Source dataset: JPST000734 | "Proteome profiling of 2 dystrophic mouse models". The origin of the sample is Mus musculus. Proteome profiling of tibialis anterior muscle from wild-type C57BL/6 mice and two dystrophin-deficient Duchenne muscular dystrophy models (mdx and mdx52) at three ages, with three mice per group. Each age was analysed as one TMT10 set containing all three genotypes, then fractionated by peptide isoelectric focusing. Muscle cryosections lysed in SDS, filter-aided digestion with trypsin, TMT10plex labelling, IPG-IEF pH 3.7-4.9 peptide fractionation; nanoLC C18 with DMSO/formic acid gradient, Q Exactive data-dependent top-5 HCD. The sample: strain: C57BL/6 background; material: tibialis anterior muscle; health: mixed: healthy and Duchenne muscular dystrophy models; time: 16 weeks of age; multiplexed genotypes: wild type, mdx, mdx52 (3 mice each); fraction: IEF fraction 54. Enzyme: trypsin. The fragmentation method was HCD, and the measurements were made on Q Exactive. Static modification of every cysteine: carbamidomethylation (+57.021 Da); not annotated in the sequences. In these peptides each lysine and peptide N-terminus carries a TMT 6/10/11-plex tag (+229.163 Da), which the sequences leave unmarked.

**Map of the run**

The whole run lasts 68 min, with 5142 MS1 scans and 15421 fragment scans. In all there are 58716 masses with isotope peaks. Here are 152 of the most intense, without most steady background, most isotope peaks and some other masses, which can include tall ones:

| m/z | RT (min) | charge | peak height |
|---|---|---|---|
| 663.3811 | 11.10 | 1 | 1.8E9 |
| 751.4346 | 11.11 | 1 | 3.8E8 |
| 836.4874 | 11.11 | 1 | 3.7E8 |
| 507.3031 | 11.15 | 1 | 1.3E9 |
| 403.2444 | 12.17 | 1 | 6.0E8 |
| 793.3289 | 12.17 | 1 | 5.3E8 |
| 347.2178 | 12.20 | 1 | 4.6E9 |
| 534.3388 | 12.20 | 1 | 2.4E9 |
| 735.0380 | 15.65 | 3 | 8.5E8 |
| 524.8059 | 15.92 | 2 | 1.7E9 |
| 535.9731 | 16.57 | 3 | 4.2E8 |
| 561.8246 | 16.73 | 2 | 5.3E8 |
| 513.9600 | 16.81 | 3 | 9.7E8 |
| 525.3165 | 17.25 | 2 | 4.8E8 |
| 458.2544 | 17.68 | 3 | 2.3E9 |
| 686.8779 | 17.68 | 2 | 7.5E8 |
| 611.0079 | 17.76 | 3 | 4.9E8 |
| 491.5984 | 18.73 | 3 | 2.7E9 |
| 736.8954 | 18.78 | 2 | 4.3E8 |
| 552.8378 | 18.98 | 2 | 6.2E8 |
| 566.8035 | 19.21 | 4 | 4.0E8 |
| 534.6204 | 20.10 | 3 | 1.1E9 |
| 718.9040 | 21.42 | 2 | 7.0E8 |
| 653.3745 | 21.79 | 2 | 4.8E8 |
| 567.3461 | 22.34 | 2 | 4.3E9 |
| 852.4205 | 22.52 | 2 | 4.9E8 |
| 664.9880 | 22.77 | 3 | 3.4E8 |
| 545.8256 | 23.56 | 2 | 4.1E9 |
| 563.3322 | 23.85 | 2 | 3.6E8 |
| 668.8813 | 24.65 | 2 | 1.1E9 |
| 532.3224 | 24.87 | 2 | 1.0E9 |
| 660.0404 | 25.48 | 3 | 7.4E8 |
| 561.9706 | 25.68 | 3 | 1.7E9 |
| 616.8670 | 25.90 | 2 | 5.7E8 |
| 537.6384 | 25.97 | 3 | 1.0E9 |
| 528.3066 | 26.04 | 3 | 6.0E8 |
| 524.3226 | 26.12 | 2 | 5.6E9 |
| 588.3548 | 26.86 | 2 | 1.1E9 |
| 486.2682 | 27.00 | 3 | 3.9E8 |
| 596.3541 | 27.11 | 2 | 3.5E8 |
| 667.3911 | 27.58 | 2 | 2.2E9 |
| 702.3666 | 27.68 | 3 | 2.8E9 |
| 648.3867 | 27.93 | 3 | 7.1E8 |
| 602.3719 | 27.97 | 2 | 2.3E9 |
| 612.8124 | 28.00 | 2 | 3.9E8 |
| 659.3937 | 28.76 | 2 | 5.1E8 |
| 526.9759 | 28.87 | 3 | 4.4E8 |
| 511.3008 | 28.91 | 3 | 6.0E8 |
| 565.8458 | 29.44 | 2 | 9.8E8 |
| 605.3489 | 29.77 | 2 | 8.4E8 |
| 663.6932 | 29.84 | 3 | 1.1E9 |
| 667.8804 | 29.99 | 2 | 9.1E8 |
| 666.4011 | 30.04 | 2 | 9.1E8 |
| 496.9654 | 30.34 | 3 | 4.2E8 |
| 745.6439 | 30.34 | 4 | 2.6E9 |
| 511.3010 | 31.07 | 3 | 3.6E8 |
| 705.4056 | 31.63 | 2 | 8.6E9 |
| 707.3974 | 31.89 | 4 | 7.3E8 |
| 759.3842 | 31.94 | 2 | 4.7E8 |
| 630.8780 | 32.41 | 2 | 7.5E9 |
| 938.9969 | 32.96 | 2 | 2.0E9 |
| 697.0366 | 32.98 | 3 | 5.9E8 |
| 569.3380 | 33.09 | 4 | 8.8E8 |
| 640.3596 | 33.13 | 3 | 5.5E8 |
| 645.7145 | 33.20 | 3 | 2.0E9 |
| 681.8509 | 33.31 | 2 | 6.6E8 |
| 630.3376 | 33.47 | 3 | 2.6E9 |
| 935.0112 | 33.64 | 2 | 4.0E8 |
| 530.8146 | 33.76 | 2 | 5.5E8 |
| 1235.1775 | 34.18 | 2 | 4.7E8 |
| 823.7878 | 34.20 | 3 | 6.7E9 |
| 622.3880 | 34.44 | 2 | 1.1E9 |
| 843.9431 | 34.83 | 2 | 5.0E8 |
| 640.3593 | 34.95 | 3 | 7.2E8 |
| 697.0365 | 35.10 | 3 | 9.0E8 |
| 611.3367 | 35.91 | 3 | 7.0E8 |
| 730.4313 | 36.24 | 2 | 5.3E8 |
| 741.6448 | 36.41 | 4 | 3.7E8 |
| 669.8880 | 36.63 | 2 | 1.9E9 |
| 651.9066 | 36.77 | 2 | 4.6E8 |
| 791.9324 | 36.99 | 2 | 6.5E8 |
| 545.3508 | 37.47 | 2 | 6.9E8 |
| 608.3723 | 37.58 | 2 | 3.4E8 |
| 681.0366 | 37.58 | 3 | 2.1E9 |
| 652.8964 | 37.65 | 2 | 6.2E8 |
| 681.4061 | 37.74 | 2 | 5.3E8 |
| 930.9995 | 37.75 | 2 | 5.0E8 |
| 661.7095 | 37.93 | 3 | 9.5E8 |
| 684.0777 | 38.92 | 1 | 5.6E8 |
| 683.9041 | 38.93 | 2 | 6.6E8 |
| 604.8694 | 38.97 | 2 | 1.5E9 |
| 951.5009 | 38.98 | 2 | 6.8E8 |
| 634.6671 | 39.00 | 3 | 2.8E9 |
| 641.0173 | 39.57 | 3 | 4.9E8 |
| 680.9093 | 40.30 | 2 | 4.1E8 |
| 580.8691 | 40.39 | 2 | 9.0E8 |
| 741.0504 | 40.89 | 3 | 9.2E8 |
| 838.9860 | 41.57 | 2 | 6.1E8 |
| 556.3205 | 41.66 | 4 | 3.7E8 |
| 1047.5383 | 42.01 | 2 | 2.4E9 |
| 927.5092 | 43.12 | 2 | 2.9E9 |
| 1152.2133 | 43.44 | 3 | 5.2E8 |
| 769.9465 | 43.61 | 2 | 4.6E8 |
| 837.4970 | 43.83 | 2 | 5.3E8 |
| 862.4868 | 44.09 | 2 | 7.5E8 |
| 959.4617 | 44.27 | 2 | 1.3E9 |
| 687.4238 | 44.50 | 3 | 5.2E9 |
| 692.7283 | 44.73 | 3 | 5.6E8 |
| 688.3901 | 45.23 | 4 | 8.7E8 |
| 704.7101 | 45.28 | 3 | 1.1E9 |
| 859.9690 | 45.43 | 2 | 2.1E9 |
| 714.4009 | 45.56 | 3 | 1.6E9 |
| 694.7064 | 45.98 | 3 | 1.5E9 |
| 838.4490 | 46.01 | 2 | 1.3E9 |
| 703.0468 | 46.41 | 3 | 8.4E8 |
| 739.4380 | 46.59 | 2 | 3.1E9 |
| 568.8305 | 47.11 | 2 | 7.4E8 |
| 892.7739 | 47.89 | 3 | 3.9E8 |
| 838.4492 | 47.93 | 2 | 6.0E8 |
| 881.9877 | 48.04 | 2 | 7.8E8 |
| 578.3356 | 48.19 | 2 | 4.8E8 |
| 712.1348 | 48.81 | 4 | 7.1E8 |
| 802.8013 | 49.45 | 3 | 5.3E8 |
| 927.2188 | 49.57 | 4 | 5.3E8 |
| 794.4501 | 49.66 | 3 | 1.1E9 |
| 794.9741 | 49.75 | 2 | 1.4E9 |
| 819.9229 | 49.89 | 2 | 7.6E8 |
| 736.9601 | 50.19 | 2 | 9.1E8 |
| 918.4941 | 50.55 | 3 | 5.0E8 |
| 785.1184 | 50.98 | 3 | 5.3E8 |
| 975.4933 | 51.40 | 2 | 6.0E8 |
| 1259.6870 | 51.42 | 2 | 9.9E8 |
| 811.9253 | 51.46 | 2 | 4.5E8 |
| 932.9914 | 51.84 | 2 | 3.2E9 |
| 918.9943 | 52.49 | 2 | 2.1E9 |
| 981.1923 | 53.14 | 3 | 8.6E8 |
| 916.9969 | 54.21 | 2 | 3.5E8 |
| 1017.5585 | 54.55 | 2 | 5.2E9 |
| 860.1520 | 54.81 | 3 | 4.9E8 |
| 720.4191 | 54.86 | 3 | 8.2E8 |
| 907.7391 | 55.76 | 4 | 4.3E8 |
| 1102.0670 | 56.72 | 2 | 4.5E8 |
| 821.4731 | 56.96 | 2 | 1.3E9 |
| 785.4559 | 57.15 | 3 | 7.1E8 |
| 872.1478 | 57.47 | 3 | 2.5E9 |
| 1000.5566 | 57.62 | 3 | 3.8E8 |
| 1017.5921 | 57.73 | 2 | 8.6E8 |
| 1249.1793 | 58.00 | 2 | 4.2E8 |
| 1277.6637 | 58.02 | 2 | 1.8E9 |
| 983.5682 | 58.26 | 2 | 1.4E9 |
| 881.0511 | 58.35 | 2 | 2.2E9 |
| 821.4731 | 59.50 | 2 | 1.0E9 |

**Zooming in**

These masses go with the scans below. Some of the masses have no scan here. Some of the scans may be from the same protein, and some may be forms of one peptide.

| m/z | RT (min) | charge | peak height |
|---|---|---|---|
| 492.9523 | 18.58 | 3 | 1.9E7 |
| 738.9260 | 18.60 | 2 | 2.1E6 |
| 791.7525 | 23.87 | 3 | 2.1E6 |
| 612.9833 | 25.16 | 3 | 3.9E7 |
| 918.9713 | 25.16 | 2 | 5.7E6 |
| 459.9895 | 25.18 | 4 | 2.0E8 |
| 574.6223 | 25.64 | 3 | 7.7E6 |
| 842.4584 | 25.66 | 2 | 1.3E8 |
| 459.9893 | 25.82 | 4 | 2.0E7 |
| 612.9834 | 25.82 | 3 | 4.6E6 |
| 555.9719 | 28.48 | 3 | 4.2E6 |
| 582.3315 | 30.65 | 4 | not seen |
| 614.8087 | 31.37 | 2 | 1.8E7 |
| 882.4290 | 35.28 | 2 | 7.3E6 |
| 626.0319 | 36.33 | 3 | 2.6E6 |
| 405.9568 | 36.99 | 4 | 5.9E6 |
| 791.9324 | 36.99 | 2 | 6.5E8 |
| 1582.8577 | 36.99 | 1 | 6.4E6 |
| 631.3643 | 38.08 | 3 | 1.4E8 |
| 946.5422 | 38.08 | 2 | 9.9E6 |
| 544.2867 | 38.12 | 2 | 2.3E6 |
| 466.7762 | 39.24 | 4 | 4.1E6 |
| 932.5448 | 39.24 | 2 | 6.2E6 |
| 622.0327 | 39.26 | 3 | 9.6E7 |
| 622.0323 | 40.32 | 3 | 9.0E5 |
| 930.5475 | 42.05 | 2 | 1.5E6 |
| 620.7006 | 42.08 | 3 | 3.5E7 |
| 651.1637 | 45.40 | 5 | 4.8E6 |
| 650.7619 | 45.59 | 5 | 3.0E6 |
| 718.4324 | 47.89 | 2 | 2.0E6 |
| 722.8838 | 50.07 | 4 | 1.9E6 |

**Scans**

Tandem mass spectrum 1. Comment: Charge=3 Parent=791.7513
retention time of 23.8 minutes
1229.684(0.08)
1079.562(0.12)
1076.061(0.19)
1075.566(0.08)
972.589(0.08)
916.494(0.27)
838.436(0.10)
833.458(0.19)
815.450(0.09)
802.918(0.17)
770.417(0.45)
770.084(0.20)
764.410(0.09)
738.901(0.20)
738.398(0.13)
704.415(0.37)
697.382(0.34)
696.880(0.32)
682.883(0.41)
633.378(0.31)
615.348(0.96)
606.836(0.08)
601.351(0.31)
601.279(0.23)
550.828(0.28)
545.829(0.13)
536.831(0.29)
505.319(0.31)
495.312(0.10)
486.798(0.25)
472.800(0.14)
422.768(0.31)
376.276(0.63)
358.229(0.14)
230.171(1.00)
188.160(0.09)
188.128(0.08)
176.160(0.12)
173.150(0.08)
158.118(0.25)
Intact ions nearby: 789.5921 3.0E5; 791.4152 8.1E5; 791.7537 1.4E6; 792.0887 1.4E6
Labelled peaks: y1 +K at 376.276 | y2 +E at 505.319 | y3 +Q at 633.378 | y4 +A at 704.415 | y5 +E at 833.458 | b1 +Q at 358.229 | b3++ +KE at 422.768 | b4 +Q at 972.589 | b4++ at 486.798 | b5++ +Q at 550.828 | b6 +E at 1229.684 | b6++ at 615.348 | b7++ +Y at 696.880 | y5-H2O at 815.450 | y6-CH4SO at 916.494 | y7-CH4SO at 1079.562 | b6-NH3++ at 606.836 | prec-CH4SO+++ at 770.084 | cleaved tag at 230.171 | b7++ 13C at 697.382 | prec-CH4SO+++ 13C at 770.417
Proposed sequence: QKEQQEYM(+15.99)EAQEK as its M+1 isotope
Confidence: 0.99

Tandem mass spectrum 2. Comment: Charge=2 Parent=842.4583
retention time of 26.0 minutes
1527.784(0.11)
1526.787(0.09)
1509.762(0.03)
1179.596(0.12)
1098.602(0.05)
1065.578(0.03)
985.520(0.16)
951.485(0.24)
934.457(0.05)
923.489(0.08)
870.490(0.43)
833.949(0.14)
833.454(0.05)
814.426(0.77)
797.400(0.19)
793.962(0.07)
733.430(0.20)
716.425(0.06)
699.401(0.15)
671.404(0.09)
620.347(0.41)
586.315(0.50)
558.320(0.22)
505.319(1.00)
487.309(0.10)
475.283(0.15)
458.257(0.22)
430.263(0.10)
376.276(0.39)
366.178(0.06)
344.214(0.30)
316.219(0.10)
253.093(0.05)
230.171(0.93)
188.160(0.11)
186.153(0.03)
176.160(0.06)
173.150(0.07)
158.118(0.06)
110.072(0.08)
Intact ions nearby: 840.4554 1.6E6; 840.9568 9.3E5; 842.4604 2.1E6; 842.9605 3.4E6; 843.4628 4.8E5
Labelled peaks: y1 +K at 376.276 | y2 +E at 505.319 | y3 +D at 620.347 | y4 +I at 733.430 | y5 +H at 870.490 | y6 +D at 985.520 | y7 +I at 1098.602 | b1 +N at 344.214 | b2 +N at 458.257 | b3 +Q at 586.315 | b4 +I at 699.401 | b5 +D at 814.426 | b6 +H at 951.485 | b8 +ID at 1179.596 | y2-H2O at 487.309 | b5-NH3 at 797.400 | b6-NH3 at 934.457 | a1 at 316.219 | a2 at 430.263 | a3 at 558.320 | a4 at 671.404 | a6 at 923.489 | prec-H2O++ at 833.454 | prec-NH3++ at 833.949 | int(DH) at 253.093 | int(IDH) at 366.178 | immonium H at 110.072 | cleaved tag at 230.171
Proposed sequence: NNQIDHIDEK
Confidence: 0.99

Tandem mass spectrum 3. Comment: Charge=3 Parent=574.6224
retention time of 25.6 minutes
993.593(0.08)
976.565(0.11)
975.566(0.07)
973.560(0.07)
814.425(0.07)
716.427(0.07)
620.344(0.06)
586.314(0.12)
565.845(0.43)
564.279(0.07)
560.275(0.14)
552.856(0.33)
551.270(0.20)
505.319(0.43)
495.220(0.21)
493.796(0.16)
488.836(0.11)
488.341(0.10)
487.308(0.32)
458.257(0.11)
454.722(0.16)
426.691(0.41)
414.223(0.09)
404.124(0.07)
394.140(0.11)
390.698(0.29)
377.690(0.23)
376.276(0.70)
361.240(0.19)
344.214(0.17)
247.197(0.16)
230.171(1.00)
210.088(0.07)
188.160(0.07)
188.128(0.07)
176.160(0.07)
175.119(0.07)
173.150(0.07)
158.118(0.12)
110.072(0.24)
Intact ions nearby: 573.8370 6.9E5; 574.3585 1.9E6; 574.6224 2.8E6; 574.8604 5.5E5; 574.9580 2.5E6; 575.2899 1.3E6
Labelled peaks: -
Proposed sequence: unassigned

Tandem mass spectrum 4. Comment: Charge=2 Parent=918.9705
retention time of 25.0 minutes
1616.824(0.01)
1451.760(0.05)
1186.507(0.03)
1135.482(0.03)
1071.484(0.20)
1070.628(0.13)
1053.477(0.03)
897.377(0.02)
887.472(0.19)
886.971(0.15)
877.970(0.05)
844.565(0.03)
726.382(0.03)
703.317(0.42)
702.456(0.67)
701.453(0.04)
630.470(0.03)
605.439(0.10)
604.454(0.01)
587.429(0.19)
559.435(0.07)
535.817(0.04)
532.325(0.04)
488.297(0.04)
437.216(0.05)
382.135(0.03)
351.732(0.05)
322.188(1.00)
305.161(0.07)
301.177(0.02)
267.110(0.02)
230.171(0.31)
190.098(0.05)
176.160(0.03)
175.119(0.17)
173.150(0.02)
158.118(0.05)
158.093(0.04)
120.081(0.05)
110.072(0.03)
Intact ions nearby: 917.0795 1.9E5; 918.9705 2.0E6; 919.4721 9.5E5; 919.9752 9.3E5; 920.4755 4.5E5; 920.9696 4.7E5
Labelled peaks: y1 +R at 175.119 | y2 +F at 322.188 | y3 +D at 437.216 | y5 +HE at 703.317 | y9 at 1135.482 | b1 +K at 587.429 | b2 +N(+0.98) at 702.456 | y1-NH3 at 158.093 | y2-NH3 at 305.161 | y9-CH4SO at 1071.484 | y10-CH4SO at 1186.507 | b6-CH4SO at 1070.628 | b9-CH4SO at 1451.760 | a1 at 559.435 | prec-CH4SO++ at 886.971 | int(HE) at 267.110 | int(DHE) at 382.135 | immonium H at 110.072 | immonium F at 120.081 | cleaved tag at 230.171 | prec-CH4SO++ 13C at 887.472
Proposed sequence: KN(+0.98)GLM(+15.99)DHEDFR
Confidence: 0.99

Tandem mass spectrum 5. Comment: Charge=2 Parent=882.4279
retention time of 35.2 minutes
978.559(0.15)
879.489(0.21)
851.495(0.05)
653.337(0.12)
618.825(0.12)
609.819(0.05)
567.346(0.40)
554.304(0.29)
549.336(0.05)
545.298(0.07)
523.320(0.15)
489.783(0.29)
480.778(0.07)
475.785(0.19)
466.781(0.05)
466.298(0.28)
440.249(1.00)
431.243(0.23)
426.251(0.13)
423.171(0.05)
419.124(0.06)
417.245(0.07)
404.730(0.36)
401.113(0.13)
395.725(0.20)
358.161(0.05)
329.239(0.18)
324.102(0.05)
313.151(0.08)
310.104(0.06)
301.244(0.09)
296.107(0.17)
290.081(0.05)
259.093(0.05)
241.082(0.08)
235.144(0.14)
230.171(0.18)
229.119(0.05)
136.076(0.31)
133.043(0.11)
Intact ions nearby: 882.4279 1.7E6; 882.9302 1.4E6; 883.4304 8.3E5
Labelled peaks: b1 +V at 329.239 | b2 +H at 466.298 | b3 +T at 567.346 | b7 at 879.489 | b7++ at 440.249 | b8 +V at 978.559 | b8++ at 489.783 | b9++ +E at 554.304 | b10++ +E at 618.825 | b3-H2O at 549.336 | b7-H2O++ at 431.243 | b8-H2O++ at 480.778 | b9-H2O++ at 545.298 | b10-H2O++ at 609.819 | a1 at 301.244 | a7 at 851.495 | int(VE) at 229.119 | int(EE-H2O) at 241.082 | int(EE) at 259.093 | int(EC) at 290.081 | int(CY-CO) at 296.107 | int(PSGA) at 313.151 | int(CY) at 324.102 | int(VEE) at 358.161 | int(EEC-H2O) at 401.113 | int(EEC) at 419.124 | int(CYV) at 423.171 | immonium C(cam) at 133.043 | immonium Y at 136.076 | cleaved tag at 230.171
Proposed sequence: VHTPSGAVEECYVS
Confidence: 0.99

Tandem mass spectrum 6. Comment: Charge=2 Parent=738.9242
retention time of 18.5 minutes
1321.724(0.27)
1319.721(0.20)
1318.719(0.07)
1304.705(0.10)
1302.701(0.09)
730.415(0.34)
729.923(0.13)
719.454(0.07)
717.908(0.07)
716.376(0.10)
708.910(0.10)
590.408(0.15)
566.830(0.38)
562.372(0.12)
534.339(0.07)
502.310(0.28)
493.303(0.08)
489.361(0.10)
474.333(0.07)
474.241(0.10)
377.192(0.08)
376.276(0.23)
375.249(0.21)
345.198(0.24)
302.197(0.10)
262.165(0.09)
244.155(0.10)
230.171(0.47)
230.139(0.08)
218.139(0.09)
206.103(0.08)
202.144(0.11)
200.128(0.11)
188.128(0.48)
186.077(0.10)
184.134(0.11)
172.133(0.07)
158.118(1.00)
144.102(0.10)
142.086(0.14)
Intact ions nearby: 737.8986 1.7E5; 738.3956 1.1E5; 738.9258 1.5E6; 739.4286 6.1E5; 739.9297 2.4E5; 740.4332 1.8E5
Labelled peaks: y1 +K at 376.276 | y2 +L at 489.361 | y3 +T at 590.408 | y4 +E at 719.454 | y6++ +QR at 502.310 | y7++ +E at 566.830 | b1 +D at 345.198 | b2 +E at 474.241 | y6-H2O++ at 493.303 | prec-H2O++ at 729.923 | prec-NH3++ at 730.415 | cleaved tag at 230.171
Proposed sequence: DEQRETLK
Confidence: 0.99

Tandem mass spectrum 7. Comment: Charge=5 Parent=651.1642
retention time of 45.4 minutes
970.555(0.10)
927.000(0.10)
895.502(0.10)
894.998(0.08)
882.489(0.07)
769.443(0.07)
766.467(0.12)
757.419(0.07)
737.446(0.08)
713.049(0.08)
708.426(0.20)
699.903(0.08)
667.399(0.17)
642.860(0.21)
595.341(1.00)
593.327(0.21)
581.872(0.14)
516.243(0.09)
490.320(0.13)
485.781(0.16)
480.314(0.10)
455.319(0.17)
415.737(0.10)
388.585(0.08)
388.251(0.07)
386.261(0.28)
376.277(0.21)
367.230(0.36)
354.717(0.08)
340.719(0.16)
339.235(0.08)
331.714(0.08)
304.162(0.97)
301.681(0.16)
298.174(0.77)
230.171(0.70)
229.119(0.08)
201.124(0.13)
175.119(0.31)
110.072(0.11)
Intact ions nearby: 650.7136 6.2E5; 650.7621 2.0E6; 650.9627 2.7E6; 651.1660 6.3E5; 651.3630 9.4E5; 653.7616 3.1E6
Labelled peaks: y1 +R at 175.119 | y2 +E at 304.162 | y4 +PD at 516.243 | y6 +PK at 970.555 | y6++ at 485.781 | y8++ +NT at 593.327 | y9++ +V at 642.860 | b1 +H at 367.230 | b2 +L at 480.314 | b3 +D at 595.341 | b3++ at 298.174 | b4 +I at 708.426 | b4++ at 354.717 | b6++ +PK at 581.872 | b6+++ at 388.251 | b9++ +M(+15.99)LD at 769.443 | b12++ +AED at 927.000 | a1 at 339.235 | int(LD-CO) at 201.124 | int(LD) at 229.119 | int(PK) at 455.319 | int(PKPD) at 667.399 | immonium H at 110.072 | cleaved tag at 230.171 | b6+++ 13C at 388.585
Proposed sequence: HLDIPKM(+15.99)LDAEDIVNTPKPDER as its M+2 isotope
Confidence: 0.98

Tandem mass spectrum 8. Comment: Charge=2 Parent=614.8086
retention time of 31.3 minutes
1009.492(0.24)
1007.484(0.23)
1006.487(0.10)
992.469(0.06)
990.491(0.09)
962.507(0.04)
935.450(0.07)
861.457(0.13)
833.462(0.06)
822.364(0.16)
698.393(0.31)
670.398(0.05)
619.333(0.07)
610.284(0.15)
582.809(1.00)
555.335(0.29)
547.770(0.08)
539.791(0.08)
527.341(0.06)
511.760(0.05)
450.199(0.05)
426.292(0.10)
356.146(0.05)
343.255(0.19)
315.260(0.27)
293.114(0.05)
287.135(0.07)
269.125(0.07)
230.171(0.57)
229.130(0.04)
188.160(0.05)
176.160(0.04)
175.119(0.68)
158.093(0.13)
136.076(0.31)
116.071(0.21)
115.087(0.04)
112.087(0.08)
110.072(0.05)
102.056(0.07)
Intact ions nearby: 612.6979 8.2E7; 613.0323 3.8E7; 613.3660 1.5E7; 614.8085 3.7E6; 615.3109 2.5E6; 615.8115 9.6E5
Labelled peaks: y1 +R at 175.119 | y4 +E(+14.02)YE at 610.284 | b1 +L at 343.255 | b3 +M(+15.99)E at 619.333 | y1-NH3 at 158.093 | y2-NH3 at 287.135 | y3-NH3 at 450.199 | y6-CH4SO at 822.364 | b2-CH4SO at 426.292 | b3-CH4SO at 555.335 | b4-CH4SO at 698.393 | b5-CH4SO at 861.457 | b6-CH4SO at 990.491 | a1 at 315.260 | prec-CH4SO++ at 582.809 | immonium E at 102.056 | immonium R-NH3 at 112.087 | immonium Y at 136.076 | cleaved tag at 230.171
Proposed sequence: LM(+15.99)EE(+14.02)YER
Confidence: 0.90

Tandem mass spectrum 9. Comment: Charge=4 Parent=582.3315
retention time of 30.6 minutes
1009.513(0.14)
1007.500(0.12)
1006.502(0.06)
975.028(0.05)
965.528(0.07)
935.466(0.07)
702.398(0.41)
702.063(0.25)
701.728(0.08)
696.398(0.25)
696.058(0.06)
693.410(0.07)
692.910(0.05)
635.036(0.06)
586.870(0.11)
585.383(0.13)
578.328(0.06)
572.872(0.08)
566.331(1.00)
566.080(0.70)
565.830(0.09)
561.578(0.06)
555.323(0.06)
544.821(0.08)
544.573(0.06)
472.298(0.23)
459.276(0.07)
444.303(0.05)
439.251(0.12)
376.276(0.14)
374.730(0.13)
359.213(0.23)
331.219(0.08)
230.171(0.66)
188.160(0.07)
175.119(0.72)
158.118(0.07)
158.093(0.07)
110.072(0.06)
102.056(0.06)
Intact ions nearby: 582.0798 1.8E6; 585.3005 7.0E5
Labelled peaks: y1 +R at 175.119 | y4++ +TKD at 374.730 | y5++ +E at 439.251 | b1 +E at 359.213 | b2 +L at 472.298 | b3 +I at 585.383 | b6++ +TEK at 586.870 | y1-NH3 at 158.093 | a1 at 331.219 | a2 at 444.303 | prec-CH4SO++++ at 566.080 | immonium E at 102.056 | cleaved tag at 230.171 | prec-CH4SO++++ 13C at 566.331
Proposed sequence: ELITEKM(+15.99)EETKDR as its M+1 isotope
Confidence: 0.99

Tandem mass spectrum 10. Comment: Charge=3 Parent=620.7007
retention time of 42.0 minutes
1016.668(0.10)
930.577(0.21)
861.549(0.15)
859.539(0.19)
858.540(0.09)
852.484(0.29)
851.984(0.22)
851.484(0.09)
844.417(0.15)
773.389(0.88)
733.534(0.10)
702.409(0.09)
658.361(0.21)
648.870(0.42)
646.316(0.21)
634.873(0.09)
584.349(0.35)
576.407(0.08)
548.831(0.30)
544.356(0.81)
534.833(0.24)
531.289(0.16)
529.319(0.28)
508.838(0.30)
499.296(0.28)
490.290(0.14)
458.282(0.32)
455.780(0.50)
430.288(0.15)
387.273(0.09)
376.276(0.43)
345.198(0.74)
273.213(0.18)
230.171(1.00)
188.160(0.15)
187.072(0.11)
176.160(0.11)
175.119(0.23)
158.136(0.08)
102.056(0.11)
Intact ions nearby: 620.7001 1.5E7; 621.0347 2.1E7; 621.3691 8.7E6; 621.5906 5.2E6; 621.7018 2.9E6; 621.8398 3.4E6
Labelled peaks: y1 +K at 376.276 | y2 +K at 733.534 | y4 +PW at 1016.668 | y4++ at 508.838 | y5++ +A at 544.356 | b1 +D at 345.198 | b2 +L at 458.282 | b3 +A at 529.319 | b4 +E at 658.361 | b5 +D at 773.389 | a2 at 430.288 | int(DA) at 187.072 | immonium E at 102.056 | cleaved tag at 230.171
Proposed sequence: DLAEDAPWKK
Confidence: 0.99

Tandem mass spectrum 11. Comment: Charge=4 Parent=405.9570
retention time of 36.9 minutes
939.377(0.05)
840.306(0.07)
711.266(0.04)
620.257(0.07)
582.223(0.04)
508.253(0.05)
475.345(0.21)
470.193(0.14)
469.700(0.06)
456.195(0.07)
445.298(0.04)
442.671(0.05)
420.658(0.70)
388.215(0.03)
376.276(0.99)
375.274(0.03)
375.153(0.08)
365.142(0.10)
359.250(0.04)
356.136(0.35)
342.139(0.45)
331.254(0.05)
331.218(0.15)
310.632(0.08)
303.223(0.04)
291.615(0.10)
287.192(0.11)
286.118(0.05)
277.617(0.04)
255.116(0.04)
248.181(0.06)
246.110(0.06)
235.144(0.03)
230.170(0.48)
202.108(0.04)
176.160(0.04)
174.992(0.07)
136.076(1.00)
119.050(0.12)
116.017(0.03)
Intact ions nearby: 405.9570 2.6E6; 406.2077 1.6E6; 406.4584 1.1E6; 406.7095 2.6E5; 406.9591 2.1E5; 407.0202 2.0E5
Labelled peaks: y1 +K at 376.276 | y2 +V at 475.345 | b1 +T at 331.218 | y1-NH3 at 359.250 | y6-H2O++ at 508.253 | a1 at 303.223 | immonium Y at 136.076 | cleaved tag at 230.170
Proposed sequence: TPCEEVYVK + a calcium ion in place of two protons (+37.947 Da) (site open)
Confidence: 0.40

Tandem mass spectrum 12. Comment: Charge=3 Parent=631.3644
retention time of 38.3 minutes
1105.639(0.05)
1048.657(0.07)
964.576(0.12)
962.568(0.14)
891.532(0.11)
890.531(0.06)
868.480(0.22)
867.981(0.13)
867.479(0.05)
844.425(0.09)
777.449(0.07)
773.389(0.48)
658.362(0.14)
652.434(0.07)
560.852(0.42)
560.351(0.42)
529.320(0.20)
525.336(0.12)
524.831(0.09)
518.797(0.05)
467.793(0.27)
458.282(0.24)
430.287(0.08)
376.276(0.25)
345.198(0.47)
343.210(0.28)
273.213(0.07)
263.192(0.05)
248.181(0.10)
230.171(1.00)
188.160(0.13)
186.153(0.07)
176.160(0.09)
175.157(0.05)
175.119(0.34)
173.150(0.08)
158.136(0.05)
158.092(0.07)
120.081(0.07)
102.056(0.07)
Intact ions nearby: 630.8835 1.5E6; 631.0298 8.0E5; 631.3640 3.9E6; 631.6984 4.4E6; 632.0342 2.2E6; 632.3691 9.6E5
Compared with scan 10, the neutral mass is about 31.99 Da heavier. Recurring here: that scan's b1, b2, b3, b4, b5 and y1. Shifted by that mass, divided by the ion's charge: that scan's y4 to 1048.657, y4++ to 524.831, y5++ to 560.351.
Labelled peaks: y1 +K at 376.276 | y4 +PW(+31.99)K at 1048.657 | y4++ at 524.831 | y5++ +A at 560.351 | b1 +D at 345.198 | b2 +L at 458.282 | b3 +A at 529.320 | b4 +E at 658.362 | b5 +D at 773.389 | b6 +A at 844.425 | y3-NH3++ at 467.793 | a2 at 430.287 | immonium E at 102.056 | cleaved tag at 230.171 | y5++ 13C at 560.852
Proposed sequence: DLAEDAPW(+31.99)KK
Confidence: 0.90

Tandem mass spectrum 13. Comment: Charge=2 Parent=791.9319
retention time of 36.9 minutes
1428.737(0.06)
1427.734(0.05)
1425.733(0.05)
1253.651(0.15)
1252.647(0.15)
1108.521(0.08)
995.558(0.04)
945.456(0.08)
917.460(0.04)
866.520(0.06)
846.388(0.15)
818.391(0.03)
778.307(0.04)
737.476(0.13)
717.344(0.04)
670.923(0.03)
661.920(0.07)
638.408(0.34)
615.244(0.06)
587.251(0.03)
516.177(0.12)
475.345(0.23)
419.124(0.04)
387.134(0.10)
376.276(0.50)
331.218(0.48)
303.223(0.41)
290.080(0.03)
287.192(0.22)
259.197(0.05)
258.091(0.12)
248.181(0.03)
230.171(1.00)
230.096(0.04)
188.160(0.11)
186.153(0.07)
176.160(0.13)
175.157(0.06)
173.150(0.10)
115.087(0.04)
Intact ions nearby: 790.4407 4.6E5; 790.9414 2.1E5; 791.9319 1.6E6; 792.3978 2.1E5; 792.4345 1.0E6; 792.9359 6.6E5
Labelled peaks: y1 +K at 376.276 | y2 +V at 475.345 | y3 +Y at 638.408 | y4 +V at 737.476 | y5 +E at 866.520 | y6 +E at 995.558 | y8 +PC at 1252.647 | b1 +T at 331.218 | b4 +PCE at 717.344 | b5 +E at 846.388 | b6 +V at 945.456 | b7 +Y at 1108.521 | a1 at 303.223 | a5 at 818.391 | a6 at 917.460 | int(PC-CO) at 230.096 | int(PC) at 258.091 | int(CE) at 290.080 | int(PCE) at 387.134 | int(CEE) at 419.124 | int(PCEE) at 516.177 | int(PCEEV) at 615.244 | int(PCEEVY) at 778.307 | cleaved tag at 230.171 | y8 13C at 1253.651
Proposed sequence: TPCEEVYVK
Confidence: 0.99

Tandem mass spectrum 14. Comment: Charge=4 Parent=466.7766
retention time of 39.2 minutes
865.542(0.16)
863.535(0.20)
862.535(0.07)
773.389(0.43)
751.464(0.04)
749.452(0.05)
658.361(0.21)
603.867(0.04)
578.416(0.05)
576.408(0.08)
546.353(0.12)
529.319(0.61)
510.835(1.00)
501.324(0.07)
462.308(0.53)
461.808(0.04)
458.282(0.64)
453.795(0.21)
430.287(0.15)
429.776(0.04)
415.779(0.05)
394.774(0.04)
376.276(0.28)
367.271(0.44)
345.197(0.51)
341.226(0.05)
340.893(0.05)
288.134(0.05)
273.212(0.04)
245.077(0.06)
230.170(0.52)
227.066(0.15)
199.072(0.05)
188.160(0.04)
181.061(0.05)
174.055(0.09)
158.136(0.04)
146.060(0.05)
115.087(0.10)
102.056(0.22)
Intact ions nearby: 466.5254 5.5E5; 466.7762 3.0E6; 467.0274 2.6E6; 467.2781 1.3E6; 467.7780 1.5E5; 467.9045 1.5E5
Compared with scan 10, this peptide measures about 4.00 Da heavier. The peaks in common include scan 10's b1, b2, b3, b4, b5 and y1. Shifted by that mass, divided by the ion's charge: that scan's y4++ to 510.835, y5++ to 546.353.
Labelled peaks: y1 +K at 376.276 | y2++ +K at 367.271 | y3++ +W(+3.99) at 462.308 | y4++ +P at 510.835 | y4+++ at 340.893 | y5++ +A at 546.353 | y6++ +D at 603.867 | b1 +D at 345.197 | b2 +L at 458.282 | b3 +A at 529.319 | b4 +E at 658.361 | b5 +D at 773.389 | y3-NH3++ at 453.795 | a2 at 430.287 | a3 at 501.324 | int(ED-H2O) at 227.066 | int(ED) at 245.077 | int(PW(+3.99)) at 288.134 | immonium E at 102.056 | cleaved tag at 230.170 | y4+++ 13C at 341.226
Proposed sequence: DLAEDAPW(+3.99)KK
Confidence: 0.90

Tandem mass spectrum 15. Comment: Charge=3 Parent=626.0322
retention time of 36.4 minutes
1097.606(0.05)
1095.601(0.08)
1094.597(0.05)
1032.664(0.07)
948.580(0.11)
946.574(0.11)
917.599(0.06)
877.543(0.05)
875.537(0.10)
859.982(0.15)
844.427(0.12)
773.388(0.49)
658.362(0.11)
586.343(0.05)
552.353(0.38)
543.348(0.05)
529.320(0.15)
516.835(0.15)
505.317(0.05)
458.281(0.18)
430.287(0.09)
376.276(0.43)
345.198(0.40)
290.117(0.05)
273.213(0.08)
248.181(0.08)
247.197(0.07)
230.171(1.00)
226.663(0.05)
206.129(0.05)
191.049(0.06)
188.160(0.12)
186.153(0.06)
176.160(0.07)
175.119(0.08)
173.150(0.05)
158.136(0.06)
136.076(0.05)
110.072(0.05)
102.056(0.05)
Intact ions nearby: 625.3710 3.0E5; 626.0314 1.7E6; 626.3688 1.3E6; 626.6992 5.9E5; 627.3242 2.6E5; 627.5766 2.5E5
Relative to scan 10, this peptide measures about 15.99 Da heavier. The peaks in common include scan 10's b1, b2, b3, b4, b5 and y1. Shifted by that mass, divided by the ion's charge: that scan's y4 to 1032.664, y4++ to 516.835, y5++ to 552.353.
Labelled peaks: y1 +K at 376.276 | y4 +PW(+15.99)K at 1032.664 | y4++ at 516.835 | y5++ +A at 552.353 | b1 +D at 345.198 | b2 +L at 458.281 | b3 +A at 529.320 | b4 +E at 658.362 | b5 +D at 773.388 | b6 +A at 844.427 | y3-H2O at 917.599 | a2 at 430.287 | immonium E at 102.056 | cleaved tag at 230.171
Proposed sequence: DLAEDAPW(+15.99)KK
Confidence: 0.60
Other contenders: DLAEDAP(+15.99)WKK 0.15
These differ only in where the modification sits.

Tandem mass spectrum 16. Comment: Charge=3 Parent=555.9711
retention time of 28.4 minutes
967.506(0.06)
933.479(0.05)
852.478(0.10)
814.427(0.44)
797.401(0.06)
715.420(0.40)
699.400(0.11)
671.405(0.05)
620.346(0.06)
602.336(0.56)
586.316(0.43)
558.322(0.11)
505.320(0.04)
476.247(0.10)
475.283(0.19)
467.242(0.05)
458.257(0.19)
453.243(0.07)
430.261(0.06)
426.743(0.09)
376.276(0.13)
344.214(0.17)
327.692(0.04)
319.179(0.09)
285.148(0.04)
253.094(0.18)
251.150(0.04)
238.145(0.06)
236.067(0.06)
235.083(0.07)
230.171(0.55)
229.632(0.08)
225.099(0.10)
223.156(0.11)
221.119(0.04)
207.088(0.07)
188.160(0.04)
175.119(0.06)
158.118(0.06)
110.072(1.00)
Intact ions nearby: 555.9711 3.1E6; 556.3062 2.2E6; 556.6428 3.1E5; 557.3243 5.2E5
Against scan 2, this peptide measures about 18.01 Da lighter. Shared peaks include scan 2's b1, b2, b3, b4, b5, y1 and y2. Shifted by that mass: that scan's y3 to 602.336, y4 to 715.420, y5 to 852.478, y6 to 967.506.
Labelled peaks: y1 +K at 376.276 | y2 +E at 505.320 | y3 +D(-18.01) at 602.336 | y4 +I at 715.420 | y5 +H at 852.478 | y5++ at 426.743 | y6 +D at 967.506 | b1 +N at 344.214 | b2 +N at 458.257 | b3 +Q at 586.316 | b4 +I at 699.400 | b5 +D at 814.427 | b6++ +H at 476.247 | b5-NH3 at 797.401 | b6-H2O at 933.479 | b6-H2O++ at 467.242 | a2 at 430.261 | a3 at 558.322 | a4 at 671.405 | int(HI-CO) at 223.156 | int(DH-CO) at 225.099 | int(HI) at 251.150 | int(DH) at 253.094 | immonium H at 110.072 | cleaved tag at 230.171
Proposed sequence: NNQIDHID(-18.01)EK
Confidence: 0.90

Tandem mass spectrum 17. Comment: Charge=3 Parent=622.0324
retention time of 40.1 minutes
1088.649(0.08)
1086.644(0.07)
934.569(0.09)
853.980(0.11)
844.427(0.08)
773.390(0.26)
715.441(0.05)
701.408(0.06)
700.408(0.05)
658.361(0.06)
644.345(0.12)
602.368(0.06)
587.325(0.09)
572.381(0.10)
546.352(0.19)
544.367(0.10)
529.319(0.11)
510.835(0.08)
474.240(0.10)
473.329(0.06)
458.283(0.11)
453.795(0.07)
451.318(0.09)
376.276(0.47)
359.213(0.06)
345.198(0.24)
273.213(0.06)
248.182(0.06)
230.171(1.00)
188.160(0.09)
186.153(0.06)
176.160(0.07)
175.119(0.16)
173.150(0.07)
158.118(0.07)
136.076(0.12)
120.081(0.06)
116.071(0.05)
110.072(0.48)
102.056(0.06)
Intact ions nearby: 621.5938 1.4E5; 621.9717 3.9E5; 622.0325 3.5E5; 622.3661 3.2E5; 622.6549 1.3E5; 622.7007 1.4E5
The same neutral mass as scan 14, at another charge. Recurring here: that scan's b1, b2, b3, b4, b5, y1, y4++ and y5++.
Labelled peaks: y1 +K at 376.276 | y4++ +PW(+3.99)K at 510.835 | y5++ +A at 546.352 | b1 +D at 345.198 | b2 +L at 458.283 | b3 +A at 529.319 | b4 +E at 658.361 | b5 +D at 773.390 | b6 +A at 844.427 | y3-NH3++ at 453.795 | immonium E at 102.056 | cleaved tag at 230.171
Proposed sequence: DLAEDAPW(+3.99)KK
Confidence: 0.90

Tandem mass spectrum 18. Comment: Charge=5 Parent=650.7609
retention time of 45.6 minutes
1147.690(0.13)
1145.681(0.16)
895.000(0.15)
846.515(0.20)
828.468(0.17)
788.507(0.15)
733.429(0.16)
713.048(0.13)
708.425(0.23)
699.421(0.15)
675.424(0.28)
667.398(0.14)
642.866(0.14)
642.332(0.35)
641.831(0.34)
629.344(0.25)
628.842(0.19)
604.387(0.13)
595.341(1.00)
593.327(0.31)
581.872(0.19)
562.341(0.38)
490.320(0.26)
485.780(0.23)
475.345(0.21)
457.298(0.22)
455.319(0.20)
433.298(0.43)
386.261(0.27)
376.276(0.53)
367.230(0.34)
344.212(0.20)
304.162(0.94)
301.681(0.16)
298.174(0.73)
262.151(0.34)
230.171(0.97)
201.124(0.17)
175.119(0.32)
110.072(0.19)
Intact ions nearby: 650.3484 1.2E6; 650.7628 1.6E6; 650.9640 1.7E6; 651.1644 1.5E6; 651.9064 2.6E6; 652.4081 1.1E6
Labelled peaks: y1 +R at 175.119 | y2 +E at 304.162 | y6++ at 485.780 | y8++ +NT at 593.327 | y9++ +V at 642.866 | b1 +H at 367.230 | b3 +LD at 595.341 | b3++ at 298.174 | b4 +I at 708.425 | b6++ +PK at 581.872 | int(PKPD) at 667.398 | immonium H at 110.072 | cleaved tag at 230.171
Proposed sequence: HLDIPKM(+15.99)LDAEDIVNTPKPDER
Confidence: 0.90

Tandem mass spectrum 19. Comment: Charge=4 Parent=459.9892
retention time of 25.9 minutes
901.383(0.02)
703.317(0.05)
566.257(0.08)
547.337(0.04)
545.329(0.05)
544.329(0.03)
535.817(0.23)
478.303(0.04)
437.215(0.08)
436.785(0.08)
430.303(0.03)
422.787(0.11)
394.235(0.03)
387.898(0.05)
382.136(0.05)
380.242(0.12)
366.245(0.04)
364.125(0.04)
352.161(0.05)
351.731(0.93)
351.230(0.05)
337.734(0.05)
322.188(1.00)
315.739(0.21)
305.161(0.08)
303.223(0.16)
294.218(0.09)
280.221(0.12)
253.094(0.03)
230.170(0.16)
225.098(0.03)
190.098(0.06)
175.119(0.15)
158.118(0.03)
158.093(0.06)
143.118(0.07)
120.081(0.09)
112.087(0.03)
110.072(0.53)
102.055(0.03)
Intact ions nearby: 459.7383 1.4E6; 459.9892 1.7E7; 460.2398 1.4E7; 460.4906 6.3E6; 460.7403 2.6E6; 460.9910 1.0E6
The same neutral mass as scan 4, at another charge. Recurring here: that scan's y1, y2, y3 and y5.
Labelled peaks: y1 +R at 175.119 | y2 +F at 322.188 | y3 +D at 437.215 | y4 +E at 566.257 | y5 +H at 703.317 | y5++ at 352.161 | b1++ +K at 294.218 | b2++ +N(+0.98) at 351.731 | b3++ +G at 380.242 | b4++ +L at 436.785 | y1-NH3 at 158.093 | y2-NH3 at 305.161 | y7-CH4SO at 901.383 | int(DH-CO) at 225.098 | int(DH) at 253.094 | int(DHE-H2O) at 364.125 | int(DHE) at 382.136 | immonium E at 102.055 | immonium H at 110.072 | immonium R-NH3 at 112.087 | immonium F at 120.081 | cleaved tag at 230.170
Proposed sequence: KN(+0.98)GLM(+15.99)DHEDFR
Confidence: 0.99

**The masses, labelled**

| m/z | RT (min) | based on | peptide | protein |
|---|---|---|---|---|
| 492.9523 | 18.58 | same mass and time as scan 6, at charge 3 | DEQRETLK | Aars1 |
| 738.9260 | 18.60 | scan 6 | DEQRETLK | Aars1 |
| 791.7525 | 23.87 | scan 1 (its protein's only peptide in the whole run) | QKEQQEYM(+15.99)EAQEK as its M+1 isotope | Gbp9 (rests on one peptide) |
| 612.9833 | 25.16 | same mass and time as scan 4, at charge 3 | KN(+0.98)GLM(+15.99)DHEDFR | Actn2 |
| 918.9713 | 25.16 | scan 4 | KN(+0.98)GLM(+15.99)DHEDFR | Actn2 |
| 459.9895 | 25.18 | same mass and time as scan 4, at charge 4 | KN(+0.98)GLM(+15.99)DHEDFR | Actn2 |
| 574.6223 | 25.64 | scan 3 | unknown | - |
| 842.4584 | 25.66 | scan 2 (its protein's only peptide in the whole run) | NNQIDHIDEK | Lum (rests on one peptide) |
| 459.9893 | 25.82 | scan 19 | KN(+0.98)GLM(+15.99)DHEDFR | Actn2 |
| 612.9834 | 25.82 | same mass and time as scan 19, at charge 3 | KN(+0.98)GLM(+15.99)DHEDFR | Actn2 |
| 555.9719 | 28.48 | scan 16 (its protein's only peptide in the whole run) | NNQIDHID(-18.01)EK | Lum (rests on one peptide) |
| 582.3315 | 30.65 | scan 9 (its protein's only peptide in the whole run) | ELITEKM(+15.99)EETKDR as its M+1 isotope | Fam210a (rests on one peptide) |
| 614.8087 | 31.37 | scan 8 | LM(+15.99)EE(+14.02)YER | Actn2 |
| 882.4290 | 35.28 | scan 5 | VHTPSGAVEECYVS | Flnc |
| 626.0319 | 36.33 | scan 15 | DLAEDAPW(+15.99)KK (uncertain) | Flnc (or a close relative), if the peptide is right |
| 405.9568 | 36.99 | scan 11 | TPCEEVYVK with a calcium ion in place of two protons (+37.947 Da); the site is not settled (only a guess) | Flnc, if the peptide is right |
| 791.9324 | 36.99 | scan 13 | TPCEEVYVK | Flnc |
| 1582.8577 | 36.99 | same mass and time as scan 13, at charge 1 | TPCEEVYVK | Flnc |
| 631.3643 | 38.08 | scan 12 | DLAEDAPW(+31.99)KK | Flnc (or a close relative) |
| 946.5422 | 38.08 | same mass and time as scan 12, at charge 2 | DLAEDAPW(+31.99)KK | Flnc (or a close relative) |
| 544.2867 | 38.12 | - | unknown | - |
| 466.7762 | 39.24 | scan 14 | DLAEDAPW(+3.99)KK | Flnc (or a close relative) |
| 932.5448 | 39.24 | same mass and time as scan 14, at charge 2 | DLAEDAPW(+3.99)KK | Flnc (or a close relative) |
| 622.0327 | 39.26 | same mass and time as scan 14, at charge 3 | DLAEDAPW(+3.99)KK | Flnc (or a close relative) |
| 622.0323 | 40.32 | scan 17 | DLAEDAPW(+3.99)KK | Flnc (or a close relative) |
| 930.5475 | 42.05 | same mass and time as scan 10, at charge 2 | DLAEDAPWKK | Flnc (or a close relative) |
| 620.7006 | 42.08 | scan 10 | DLAEDAPWKK | Flnc (or a close relative) |
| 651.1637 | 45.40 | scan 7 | HLDIPKM(+15.99)LDAEDIVNTPKPDER as its M+2 isotope | Actn2 |
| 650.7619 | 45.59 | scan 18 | HLDIPKM(+15.99)LDAEDIVNTPKPDER | Actn2 |
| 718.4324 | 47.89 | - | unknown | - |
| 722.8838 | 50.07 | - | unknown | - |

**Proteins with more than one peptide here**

- Scans 4, 7, 8, 18 and 19: 3 peptides of Alpha-actinin-2 (Actn2, Q9JI91). These scans cover residues 222-243, 282-288 and 769-779 of its 894 residues.
- Scans 5, 10, 12, 13, 14 and 17: 3 peptides of Filamin-C (Flnc, Q8VHX6). These scans cover residues 28-37, 2445-2458 and 2678-2686 of its 2726 residues. 1 of the peptides could also come from a close relative. Scans 11 and 15 may belong here too.